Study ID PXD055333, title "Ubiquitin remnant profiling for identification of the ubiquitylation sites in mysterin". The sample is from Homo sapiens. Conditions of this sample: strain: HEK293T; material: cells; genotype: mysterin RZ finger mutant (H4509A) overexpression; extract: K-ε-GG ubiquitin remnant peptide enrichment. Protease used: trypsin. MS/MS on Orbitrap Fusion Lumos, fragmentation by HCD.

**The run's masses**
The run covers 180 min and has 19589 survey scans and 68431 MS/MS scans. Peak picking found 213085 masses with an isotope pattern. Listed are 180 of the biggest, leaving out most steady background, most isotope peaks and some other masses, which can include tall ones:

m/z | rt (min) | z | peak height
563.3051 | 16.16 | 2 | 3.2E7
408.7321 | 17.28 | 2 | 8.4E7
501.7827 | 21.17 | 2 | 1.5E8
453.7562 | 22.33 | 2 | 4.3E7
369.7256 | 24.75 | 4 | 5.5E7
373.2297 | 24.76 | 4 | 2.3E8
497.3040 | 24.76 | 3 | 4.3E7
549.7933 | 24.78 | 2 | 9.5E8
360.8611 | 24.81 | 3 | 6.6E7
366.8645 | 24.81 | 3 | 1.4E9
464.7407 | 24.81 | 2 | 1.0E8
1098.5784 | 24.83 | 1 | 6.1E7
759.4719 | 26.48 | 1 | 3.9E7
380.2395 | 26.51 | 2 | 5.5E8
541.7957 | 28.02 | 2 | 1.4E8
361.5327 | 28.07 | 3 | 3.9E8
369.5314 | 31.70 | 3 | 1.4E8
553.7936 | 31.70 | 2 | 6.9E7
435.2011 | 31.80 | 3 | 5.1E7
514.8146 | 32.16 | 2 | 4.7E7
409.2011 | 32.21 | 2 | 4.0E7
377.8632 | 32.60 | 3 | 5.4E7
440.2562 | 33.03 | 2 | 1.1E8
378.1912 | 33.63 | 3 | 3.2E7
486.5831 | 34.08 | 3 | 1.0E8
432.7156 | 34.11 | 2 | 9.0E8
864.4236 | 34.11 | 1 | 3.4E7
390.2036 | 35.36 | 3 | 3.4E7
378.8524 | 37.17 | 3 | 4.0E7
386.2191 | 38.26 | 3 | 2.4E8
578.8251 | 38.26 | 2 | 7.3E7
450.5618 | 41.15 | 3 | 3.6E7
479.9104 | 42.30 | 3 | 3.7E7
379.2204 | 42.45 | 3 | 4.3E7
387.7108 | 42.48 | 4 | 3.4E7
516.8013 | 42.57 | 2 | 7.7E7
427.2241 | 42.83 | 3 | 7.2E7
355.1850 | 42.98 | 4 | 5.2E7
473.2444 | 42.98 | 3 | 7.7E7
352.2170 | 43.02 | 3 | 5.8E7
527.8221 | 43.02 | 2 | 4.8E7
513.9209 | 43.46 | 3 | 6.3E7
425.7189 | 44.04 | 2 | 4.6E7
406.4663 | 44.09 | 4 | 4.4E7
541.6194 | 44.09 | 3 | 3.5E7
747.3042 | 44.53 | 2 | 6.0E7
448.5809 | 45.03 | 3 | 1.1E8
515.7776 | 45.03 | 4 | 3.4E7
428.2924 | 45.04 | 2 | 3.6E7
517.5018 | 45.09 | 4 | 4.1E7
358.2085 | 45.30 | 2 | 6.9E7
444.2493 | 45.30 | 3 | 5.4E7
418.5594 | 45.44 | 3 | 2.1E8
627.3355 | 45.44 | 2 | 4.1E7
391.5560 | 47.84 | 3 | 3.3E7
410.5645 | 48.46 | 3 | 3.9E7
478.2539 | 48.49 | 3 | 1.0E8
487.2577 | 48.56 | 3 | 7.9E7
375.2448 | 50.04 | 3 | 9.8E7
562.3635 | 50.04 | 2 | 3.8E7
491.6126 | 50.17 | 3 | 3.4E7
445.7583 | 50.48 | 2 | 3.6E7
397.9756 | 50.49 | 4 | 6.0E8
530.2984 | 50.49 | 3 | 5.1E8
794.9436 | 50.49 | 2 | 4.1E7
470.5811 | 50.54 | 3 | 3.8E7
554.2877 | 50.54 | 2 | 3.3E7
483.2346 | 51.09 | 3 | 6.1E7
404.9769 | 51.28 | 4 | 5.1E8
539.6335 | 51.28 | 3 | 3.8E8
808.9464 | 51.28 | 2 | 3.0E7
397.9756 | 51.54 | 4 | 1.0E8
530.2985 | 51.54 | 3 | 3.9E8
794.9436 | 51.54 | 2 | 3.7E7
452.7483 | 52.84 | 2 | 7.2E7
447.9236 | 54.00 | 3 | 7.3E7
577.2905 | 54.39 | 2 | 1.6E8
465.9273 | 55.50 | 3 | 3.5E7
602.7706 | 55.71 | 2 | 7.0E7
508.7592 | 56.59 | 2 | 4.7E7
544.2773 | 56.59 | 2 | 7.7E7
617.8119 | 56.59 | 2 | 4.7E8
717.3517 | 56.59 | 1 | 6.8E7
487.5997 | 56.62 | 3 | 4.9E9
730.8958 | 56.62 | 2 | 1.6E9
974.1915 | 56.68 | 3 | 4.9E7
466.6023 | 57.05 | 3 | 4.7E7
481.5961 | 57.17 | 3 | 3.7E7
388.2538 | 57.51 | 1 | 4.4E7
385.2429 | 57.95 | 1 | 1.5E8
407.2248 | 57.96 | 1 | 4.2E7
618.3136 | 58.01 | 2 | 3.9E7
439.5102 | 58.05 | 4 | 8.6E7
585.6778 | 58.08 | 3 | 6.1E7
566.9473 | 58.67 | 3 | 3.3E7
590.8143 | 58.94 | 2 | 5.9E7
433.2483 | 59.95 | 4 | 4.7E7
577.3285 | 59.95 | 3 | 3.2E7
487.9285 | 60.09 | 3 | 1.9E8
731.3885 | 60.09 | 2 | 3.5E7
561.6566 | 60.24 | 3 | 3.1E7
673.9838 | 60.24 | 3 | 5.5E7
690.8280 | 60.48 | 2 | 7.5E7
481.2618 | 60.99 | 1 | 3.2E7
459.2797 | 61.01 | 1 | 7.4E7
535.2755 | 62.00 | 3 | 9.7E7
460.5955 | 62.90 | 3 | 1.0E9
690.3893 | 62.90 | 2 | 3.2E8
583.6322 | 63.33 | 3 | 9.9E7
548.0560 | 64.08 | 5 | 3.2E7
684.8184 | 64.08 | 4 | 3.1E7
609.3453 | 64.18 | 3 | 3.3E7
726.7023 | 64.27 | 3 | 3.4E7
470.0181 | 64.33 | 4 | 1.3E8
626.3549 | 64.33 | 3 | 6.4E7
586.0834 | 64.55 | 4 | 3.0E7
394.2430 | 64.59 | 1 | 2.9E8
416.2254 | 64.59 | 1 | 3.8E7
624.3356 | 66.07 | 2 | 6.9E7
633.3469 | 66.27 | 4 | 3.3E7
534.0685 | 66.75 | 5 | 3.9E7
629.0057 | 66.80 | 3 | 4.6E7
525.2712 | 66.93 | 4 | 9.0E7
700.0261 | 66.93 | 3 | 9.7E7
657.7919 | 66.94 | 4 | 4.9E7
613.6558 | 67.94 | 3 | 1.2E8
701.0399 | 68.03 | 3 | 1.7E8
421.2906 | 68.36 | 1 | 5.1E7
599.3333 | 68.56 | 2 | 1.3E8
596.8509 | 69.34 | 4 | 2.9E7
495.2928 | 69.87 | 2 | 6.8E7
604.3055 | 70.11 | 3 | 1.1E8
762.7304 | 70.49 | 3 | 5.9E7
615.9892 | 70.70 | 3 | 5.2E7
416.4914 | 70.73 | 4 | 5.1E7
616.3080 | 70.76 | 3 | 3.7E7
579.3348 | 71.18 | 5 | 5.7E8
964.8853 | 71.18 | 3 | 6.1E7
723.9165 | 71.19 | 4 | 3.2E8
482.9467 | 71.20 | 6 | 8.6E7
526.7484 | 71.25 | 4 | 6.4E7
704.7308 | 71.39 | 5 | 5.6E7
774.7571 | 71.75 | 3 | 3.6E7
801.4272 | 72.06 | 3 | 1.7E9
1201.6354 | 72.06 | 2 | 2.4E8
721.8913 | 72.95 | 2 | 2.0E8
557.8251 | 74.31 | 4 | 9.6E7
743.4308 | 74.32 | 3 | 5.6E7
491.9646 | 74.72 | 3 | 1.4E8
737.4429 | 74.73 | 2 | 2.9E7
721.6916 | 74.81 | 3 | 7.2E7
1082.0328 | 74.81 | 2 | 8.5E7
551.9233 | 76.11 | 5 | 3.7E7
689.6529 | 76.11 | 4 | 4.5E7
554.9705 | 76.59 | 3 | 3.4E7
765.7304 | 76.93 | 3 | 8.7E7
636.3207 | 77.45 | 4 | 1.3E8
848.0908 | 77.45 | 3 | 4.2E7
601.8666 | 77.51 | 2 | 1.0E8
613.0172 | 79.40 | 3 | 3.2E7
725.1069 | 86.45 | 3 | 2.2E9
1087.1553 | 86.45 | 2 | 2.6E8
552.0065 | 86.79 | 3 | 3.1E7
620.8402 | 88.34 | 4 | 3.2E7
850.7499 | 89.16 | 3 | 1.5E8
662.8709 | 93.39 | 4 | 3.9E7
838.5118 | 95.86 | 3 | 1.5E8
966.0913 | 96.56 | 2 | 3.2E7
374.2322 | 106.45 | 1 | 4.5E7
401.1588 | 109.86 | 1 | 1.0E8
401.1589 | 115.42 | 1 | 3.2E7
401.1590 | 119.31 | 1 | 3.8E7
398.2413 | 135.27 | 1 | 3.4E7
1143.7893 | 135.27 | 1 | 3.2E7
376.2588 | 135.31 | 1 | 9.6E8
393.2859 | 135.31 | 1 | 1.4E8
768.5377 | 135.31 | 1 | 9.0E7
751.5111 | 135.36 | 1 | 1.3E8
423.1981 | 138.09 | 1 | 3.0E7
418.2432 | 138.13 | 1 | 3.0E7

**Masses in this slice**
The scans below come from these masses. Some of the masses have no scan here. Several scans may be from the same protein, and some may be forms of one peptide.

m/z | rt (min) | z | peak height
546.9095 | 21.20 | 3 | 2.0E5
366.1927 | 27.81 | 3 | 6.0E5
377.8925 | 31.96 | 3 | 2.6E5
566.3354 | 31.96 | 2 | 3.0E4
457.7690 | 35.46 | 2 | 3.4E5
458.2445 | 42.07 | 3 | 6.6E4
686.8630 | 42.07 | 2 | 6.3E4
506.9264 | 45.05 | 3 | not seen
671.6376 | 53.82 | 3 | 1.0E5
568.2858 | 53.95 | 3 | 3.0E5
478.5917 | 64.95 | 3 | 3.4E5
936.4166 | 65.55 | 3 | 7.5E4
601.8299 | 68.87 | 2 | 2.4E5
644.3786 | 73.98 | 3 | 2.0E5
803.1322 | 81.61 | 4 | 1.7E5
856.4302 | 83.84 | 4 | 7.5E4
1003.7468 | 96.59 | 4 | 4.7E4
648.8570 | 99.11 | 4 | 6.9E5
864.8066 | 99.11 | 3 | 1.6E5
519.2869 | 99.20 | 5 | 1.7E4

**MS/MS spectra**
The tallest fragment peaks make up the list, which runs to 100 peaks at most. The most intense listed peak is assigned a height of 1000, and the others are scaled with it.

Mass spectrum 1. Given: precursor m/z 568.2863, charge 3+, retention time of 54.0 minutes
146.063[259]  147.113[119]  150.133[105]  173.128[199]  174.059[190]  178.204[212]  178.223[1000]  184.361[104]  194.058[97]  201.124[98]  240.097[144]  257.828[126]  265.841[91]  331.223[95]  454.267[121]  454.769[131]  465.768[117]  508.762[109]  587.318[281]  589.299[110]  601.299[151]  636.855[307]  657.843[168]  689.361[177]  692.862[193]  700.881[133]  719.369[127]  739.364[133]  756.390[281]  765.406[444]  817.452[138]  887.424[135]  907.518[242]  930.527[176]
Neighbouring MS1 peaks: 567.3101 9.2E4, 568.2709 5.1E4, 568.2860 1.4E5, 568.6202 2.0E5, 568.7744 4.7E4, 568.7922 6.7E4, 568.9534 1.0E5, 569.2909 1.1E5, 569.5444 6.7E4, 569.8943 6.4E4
Putative IDs:
1. (ac)-MEQVNELKEK(gg)GNK (likely, 70%)
2. (ac)-MEQVNELKEKGNK(gg) (long shot, 25%)
Same sequence; the site is what is uncertain.
From: Stress-induced-phosphoprotein 1 (STIP1, P31948)
Assignments (first sequence): 765.406 y12++; 636.855 y10++; 756.390 y12-H2O++; 587.318 y9++; 146.063 a1; 174.059 b1; 689.361 y5; 930.527 y7; 817.452 y6; 700.881 y11++; 147.113 y1; 465.768 y7++

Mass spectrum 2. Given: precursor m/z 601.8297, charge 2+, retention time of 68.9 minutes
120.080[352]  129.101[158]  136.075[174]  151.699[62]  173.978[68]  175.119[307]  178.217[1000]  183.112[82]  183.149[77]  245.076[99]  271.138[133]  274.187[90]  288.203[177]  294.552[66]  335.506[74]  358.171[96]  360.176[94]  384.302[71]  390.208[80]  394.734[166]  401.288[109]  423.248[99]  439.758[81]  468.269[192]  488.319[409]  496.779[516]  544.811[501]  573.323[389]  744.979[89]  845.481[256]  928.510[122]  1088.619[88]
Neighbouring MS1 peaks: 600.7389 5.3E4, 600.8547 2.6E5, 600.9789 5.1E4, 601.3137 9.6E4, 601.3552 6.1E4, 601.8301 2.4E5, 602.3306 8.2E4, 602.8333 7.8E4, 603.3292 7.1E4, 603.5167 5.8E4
Putative IDs:
1. (pyro)-QVFK(gg)DSLIR (near certain, 99%)
From: DNA excision repair protein ERCC-6-like (ERCC6L, Q2NKX8)
Assignments: 496.779 y7++; 488.319 y4; 120.080 immonium F; 175.119 y1; 845.481 y6; 288.203 y2; 401.288 y3; 423.248 y6++; 183.112 a2

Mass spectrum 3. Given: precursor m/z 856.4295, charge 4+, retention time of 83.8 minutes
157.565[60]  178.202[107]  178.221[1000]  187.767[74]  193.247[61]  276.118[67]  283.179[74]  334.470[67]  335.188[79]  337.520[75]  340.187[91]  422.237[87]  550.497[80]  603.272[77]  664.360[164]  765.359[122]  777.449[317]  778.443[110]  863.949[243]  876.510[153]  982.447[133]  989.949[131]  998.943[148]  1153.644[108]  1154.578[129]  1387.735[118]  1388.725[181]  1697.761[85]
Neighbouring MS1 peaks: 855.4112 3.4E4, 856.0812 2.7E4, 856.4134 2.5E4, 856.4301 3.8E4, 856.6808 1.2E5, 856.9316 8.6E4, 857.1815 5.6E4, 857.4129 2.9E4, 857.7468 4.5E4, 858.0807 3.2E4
Putative IDs:
1. ETLQEGPKQEALQEDPLESFNYVLSK(gg)STK (very likely, 85%)
2. something else (long shot, 15%)
From: DNA excision repair protein ERCC-6-like (ERCC6L, Q2NKX8)
Assignments: 777.449 y6; 863.949 y14++; 664.360 y5; 876.510 y7; 1387.735 y11; 1153.644 y9; 340.187 internal PLE; 335.188 y3

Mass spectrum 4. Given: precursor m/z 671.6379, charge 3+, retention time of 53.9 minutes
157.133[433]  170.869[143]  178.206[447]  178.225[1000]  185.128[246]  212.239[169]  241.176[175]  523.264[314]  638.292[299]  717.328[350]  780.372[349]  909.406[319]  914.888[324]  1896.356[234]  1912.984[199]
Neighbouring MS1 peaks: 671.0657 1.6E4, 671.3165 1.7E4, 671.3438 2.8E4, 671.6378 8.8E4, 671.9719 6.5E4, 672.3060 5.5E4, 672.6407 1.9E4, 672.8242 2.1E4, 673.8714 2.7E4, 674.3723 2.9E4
Putative IDs:
1. ALDLDSSC(cam)K(gg)EAADGYQR (very likely, 90%)
From: Stress-induced-phosphoprotein 1 (STIP1, P31948)
Assignments: 157.133 a2; 780.372 y7; 914.888 y15++; 909.406 y8; 523.264 y4; 638.292 y5; 185.128 b2

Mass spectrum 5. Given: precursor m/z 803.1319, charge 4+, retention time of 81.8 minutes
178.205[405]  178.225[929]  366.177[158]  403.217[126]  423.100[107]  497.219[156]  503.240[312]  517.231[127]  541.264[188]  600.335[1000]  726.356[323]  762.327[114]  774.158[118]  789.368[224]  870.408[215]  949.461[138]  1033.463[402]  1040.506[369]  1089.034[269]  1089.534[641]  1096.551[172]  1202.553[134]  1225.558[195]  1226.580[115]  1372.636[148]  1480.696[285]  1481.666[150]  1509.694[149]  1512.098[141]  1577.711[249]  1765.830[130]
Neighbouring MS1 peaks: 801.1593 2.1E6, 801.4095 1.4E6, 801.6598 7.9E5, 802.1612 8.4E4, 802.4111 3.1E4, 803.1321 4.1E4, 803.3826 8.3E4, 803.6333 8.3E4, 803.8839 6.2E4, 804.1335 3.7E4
Putative IDs:
1. DLHMMK(gg)YPPSATTLHFEFYADPGAEVK (very likely, 90%)
From: E3 ubiquitin-protein ligase HUWE1 (HUWE1, Q7Z6Z7)
Assignments: 600.335 y6; 1089.534 y20++ isotope; 1033.463 b7; 1040.506 y19++; 726.356 y20+++; 1089.034 y20++; 870.408 b6; 1225.558 y11; 1096.551 y10; 366.177 b3; 497.219 b4; 1509.694 y13; 1372.636 y12; 949.461 y9; 517.231 b7++

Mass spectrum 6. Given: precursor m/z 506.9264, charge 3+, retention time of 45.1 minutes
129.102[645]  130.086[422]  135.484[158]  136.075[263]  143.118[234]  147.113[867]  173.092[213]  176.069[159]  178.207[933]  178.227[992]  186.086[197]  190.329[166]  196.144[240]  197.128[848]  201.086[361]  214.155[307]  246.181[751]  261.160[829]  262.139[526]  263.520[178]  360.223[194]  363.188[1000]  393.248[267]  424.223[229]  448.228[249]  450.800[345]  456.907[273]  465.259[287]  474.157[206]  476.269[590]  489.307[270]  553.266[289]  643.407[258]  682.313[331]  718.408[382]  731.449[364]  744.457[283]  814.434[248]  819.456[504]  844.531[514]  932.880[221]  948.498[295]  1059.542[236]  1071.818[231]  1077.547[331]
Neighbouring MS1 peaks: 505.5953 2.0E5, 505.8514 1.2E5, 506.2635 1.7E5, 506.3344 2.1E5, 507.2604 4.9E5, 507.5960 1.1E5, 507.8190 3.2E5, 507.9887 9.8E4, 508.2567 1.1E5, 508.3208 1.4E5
Putative IDs:
1. QLAEEETK(gg)ITDK (near certain, 99%)
From: E3 ubiquitin-protein ligase HUWE1 (HUWE1, Q7Z6Z7)
Assignments: 363.188 y3; 147.113 y1; 129.102 y1-H2O; 476.269 y4; 262.139 y2; 819.456 y6; 130.086 y1-NH3; 718.408 y5; 1077.547 y8; 214.155 a2; 948.498 y7; 553.266 b5-H2O; 424.223 b4-H2O; 173.092 y3-H2O++

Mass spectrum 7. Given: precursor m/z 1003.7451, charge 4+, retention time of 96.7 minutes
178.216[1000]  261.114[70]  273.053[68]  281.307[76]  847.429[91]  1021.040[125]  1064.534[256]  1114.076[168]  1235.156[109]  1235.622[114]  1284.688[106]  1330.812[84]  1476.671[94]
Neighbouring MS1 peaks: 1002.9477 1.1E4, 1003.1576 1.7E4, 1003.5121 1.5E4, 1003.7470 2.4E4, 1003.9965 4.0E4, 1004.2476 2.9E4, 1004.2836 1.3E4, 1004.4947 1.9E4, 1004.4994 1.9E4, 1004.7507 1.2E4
Putative IDs:
1. VLDAESMHDC(cam)VSVVK(gg)VSIVNHLEFLRDEELEER via the M+1 peak (toss-up, 60%)
2. something else (toss-up, 40%)
From: E3 ubiquitin-protein ligase HUWE1 (HUWE1, Q7Z6Z7), if the peptide is right
Assignments: 1064.534 y17++; 1114.076 y18++; 1021.040 y16++; 1235.156 y19++; 1284.688 y20++

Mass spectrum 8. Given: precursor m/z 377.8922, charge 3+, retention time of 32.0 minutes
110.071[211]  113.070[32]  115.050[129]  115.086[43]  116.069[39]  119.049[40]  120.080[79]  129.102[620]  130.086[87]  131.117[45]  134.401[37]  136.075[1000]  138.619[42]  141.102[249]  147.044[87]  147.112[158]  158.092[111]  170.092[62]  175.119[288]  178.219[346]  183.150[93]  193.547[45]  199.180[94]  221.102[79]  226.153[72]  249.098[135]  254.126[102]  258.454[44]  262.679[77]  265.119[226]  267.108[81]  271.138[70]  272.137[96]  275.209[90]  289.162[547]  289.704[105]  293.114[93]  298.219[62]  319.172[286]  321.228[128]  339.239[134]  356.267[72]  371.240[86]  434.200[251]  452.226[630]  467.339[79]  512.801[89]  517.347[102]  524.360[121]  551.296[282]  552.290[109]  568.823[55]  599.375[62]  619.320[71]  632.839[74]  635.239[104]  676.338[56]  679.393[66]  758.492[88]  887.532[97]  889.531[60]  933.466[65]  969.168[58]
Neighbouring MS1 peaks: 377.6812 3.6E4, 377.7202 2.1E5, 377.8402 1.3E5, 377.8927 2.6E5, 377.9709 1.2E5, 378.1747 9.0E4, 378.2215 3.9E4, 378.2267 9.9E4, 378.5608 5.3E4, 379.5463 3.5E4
Putative IDs:
1. KPLK(gg)VYGGR (near certain, 98%)
From: E3 ubiquitin-protein ligase HUWE1 (HUWE1, Q7Z6Z7)
Assignments: 136.075 immonium Y; 452.226 y4; 289.162 y3; 175.119 y1; 551.296 y5; 339.239 b3; 321.228 b3-H2O; 158.092 y1-NH3; 272.137 y3-NH3; 226.153 b2

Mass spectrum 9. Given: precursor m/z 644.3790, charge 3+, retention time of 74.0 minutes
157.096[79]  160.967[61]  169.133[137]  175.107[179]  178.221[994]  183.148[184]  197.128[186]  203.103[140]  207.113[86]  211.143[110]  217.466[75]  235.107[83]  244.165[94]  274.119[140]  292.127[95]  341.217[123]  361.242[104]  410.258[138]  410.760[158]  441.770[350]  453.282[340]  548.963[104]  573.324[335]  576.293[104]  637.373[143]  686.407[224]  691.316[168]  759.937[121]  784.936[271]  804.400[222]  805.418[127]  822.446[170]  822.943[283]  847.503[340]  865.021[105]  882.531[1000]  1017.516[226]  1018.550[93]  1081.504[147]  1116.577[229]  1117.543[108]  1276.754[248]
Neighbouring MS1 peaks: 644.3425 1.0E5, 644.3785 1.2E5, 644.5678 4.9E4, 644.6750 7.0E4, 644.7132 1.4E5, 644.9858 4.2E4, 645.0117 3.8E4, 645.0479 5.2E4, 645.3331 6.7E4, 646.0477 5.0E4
Putative IDs:
1. TTPLK(gg)PSPLPVIPDTIK (very likely, 90%)
From: E3 ubiquitin-protein ligase HUWE1 (HUWE1, Q7Z6Z7)
Assignments: 882.531 y8; 441.770 y8++; 453.282 internal PLK(gg); 573.324 y5; 1276.754 y12; 686.407 y6; 175.107 a2; 822.446 b7-NH3; 637.373 b5-H2O; 203.103 b2; 865.021 y15++; 361.242 y3

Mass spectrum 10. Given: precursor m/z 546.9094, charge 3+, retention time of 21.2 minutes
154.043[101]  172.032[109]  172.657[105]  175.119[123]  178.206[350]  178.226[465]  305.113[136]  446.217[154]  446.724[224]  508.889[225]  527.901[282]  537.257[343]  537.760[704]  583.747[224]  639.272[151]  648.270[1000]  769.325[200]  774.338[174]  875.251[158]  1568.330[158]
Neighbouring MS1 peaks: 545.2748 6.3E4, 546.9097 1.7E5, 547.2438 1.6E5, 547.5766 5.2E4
Putative IDs:
1. TK(gg)ETNC(cam)ESDRER (very likely, 90%)
From: E3 ubiquitin-protein ligase HUWE1 (HUWE1, Q7Z6Z7)
Assignments: 648.270 y10++; 583.747 y9++; 769.325 y11++; 774.338 y6-NH3; 639.272 y10-H2O++; 175.119 y1

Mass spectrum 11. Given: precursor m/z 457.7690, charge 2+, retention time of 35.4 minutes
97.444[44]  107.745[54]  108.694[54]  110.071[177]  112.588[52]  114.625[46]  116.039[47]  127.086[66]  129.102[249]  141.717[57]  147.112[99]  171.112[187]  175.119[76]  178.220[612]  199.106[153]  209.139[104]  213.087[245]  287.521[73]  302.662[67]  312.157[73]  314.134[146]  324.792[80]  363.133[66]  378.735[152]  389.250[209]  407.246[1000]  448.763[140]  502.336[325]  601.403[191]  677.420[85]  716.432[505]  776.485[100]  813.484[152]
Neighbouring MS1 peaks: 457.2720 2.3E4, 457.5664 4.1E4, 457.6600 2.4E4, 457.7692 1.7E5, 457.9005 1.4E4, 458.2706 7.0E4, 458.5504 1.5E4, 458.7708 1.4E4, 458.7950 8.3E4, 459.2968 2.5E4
Putative IDs:
1. TPDVLK(gg)K (near certain, 99%)
From: Stress-induced-phosphoprotein 1 (STIP1, P31948)
Assignments: 407.246 y6++; 716.432 y5; 502.336 y3; 129.102 y1-H2O; 213.087 internal PD; 389.250 y2; 601.403 y4; 171.112 a2; 199.106 b2; 813.484 y6; 314.134 b3; 448.763 precursor-H2O++; 147.112 y1; 312.157 internal PDV

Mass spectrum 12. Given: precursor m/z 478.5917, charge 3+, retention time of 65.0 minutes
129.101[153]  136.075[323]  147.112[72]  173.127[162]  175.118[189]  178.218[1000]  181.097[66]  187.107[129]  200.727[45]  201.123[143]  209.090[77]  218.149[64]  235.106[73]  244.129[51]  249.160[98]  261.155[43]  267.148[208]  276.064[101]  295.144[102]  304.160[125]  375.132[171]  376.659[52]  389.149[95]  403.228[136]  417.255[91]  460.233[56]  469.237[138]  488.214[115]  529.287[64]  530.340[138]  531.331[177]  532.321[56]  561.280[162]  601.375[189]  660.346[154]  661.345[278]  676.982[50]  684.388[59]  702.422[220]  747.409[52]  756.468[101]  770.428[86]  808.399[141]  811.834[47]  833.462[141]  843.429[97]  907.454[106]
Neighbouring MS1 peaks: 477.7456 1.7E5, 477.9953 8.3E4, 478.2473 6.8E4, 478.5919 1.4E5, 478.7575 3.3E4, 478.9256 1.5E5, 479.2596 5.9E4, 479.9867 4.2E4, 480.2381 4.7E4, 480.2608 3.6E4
Putative IDs:
1. VC(cam)DLIMTAIK(gg)R (near certain, 99%)
From: E3 ubiquitin-protein ligase HUWE1 (HUWE1, Q7Z6Z7)
Assignments: 702.422 y5; 175.118 y1; 601.375 y4; 375.132 b3; 833.462 y6; 530.340 y3; 488.214 b4; 417.255 y2

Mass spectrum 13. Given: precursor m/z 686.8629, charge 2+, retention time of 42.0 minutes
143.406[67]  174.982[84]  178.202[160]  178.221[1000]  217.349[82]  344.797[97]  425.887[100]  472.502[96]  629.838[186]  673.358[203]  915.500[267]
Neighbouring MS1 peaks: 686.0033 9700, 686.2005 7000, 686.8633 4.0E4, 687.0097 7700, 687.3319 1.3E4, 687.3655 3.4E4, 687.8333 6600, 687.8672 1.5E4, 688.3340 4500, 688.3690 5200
Putative IDs:
1. GGETIK(gg)QLQER (very likely, 90%)
From: Far upstream element-binding protein 2 (KHSRP, Q92945) (or a close relative)
Assignments: 915.500 y6; 673.358 y5; 629.838 y9++

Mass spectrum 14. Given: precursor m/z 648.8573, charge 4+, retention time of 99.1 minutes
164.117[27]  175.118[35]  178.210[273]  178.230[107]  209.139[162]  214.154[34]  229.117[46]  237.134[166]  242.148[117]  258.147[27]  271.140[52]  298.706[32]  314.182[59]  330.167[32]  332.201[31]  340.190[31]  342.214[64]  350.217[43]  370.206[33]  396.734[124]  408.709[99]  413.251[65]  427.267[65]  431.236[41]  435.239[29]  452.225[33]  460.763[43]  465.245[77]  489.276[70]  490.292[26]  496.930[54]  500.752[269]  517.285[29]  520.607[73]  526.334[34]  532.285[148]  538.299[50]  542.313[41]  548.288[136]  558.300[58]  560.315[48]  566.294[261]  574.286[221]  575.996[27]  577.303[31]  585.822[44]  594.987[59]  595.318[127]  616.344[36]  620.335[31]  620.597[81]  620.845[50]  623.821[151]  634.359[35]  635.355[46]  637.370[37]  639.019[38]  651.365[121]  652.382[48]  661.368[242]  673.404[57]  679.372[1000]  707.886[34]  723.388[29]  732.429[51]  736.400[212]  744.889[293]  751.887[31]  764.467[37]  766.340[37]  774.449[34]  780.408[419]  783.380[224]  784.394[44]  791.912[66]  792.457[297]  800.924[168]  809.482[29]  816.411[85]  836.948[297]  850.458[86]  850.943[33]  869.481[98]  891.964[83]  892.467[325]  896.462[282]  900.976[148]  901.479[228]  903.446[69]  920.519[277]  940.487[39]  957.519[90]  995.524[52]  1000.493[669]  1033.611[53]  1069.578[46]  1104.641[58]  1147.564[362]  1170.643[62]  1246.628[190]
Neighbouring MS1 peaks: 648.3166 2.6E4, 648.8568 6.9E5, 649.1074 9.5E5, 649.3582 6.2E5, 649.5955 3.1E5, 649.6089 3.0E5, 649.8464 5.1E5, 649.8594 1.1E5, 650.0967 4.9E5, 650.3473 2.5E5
Putative IDs:
1. HVLDTLIQLAK(gg)VFPSHFTQQR (near certain, 99%)
From: E3 ubiquitin-protein ligase HUWE1 (HUWE1, Q7Z6Z7)
Assignments: 679.372 b6; 1000.493 y8; 780.408 y12++; 1147.564 y9; 892.467 y14-NH3++; 792.457 b7; 836.948 y13++; 744.889 y11++; 920.519 b8; 500.752 y8++; 566.294 b5; 661.368 b6-H2O; 901.479 y14++ isotope; 574.286 y9++; 1246.628 y10; 237.134 b2; 209.139 a2; 623.821 y10++; 532.285 y4; 900.976 y14++; 548.288 b5-H2O; 396.734 b7++; 242.148 internal IQ; 408.709 y6++; 816.411 y6; 891.964 y14-H2O++; 465.245 b4; 520.607 y12+++; 903.446 y7; 413.251 internal AK(gg)V; 427.267 internal LAK(gg); 342.214 internal K(gg)V; 314.182 internal AK(gg); 1104.641 b10; 558.300 y13+++; 496.930 y11+++; 1033.611 b9; 538.299 a5; 560.315 internal AK(gg)VF; 229.117 internal LD; 350.217 b3; 460.763 b8++; 431.236 y3; 764.467 a7; 175.118 y1; 774.449 b7-H2O; 214.154 internal IQ-CO; 526.334 internal LAK(gg)V; 452.225 y7++; 330.167 internal LDT; 340.190 b6++
Another precursor seems to contribute: VIHDNFGIVEGLMTTVHAITATQK (4+, m/z 649.60): 732.429 y7; 783.380 b7; 869.481 y8; 896.462 b8; 995.524 b9; 1170.643 y11

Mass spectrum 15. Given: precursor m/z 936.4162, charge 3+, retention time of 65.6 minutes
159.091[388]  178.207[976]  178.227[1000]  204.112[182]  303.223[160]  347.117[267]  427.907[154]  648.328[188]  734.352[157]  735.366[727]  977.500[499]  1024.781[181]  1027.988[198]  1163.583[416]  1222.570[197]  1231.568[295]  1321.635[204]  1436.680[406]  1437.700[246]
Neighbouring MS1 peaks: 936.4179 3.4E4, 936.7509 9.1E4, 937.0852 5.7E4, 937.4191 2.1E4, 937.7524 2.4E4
Putative IDs:
1. WC(cam)SYSASNNSTIDSAWK(gg)SGETSVR (very likely, 90%)
From: E3 ubiquitin-protein ligase HUWE1 (HUWE1, Q7Z6Z7)
Assignments: 735.366 y7; 977.500 y8; 1163.583 y9; 1436.680 y12; 159.091 immonium W; 347.117 b2; 1321.635 y11; 1222.570 y22-NH3++; 648.328 y6

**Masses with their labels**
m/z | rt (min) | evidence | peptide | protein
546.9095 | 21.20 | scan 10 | TK(gg)ETNC(cam)ESDRER | HUWE1
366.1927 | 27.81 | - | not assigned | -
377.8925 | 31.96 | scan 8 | KPLK(gg)VYGGR | HUWE1
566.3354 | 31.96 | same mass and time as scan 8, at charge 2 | KPLK(gg)VYGGR | HUWE1
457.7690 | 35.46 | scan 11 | TPDVLK(gg)K | STIP1
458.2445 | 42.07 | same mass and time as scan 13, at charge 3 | GGETIK(gg)QLQER | KHSRP (or a close relative)
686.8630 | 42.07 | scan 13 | GGETIK(gg)QLQER | KHSRP (or a close relative)
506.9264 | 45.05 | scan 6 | QLAEEETK(gg)ITDK | HUWE1
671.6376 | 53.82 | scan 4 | ALDLDSSC(cam)K(gg)EAADGYQR | STIP1
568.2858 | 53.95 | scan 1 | (ac)-MEQVNELKEK(gg)GNK (site uncertain) | STIP1
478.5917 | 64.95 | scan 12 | VC(cam)DLIMTAIK(gg)R | HUWE1
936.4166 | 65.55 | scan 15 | WC(cam)SYSASNNSTIDSAWK(gg)SGETSVR | HUWE1
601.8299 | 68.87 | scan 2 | (pyro)-QVFK(gg)DSLIR | ERCC6L
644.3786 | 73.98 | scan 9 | TTPLK(gg)PSPLPVIPDTIK | HUWE1
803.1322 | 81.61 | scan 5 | DLHMMK(gg)YPPSATTLHFEFYADPGAEVK | HUWE1
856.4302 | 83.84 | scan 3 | ETLQEGPKQEALQEDPLESFNYVLSK(gg)STK | ERCC6L
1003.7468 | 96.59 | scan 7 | VLDAESMHDC(cam)VSVVK(gg)VSIVNHLEFLRDEELEER via the M+1 peak (uncertain) | HUWE1, if the peptide is right
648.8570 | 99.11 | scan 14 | HVLDTLIQLAK(gg)VFPSHFTQQR | HUWE1
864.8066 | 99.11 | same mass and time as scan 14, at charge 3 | HVLDTLIQLAK(gg)VFPSHFTQQR | HUWE1
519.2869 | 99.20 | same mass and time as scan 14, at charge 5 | HVLDTLIQLAK(gg)VFPSHFTQQR | HUWE1

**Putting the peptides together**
- Scans 1, 4 and 11: 3 peptides of Stress-induced-phosphoprotein 1 (STIP1, P31948). These scans cover residues 1-13, 332-338 and 454-470 of its 543 residues.
- Scans 2 and 3: 2 peptides of DNA excision repair protein ERCC-6-like (ERCC6L, Q2NKX8). These scans cover residues 598-606 and 846-874 of its 1250 residues.
- Scans 5, 6, 8, 9, 10, 12, 14 and 15: 8 peptides of E3 ubiquitin-protein ligase HUWE1 (HUWE1, Q7Z6Z7). These scans cover residues 185-211, 1260-1268, 1461-1471, 1627-1650, 1927-1943, 2696-2707 and 3335-3367 of its 4374 residues. Scan 7 may belong here too.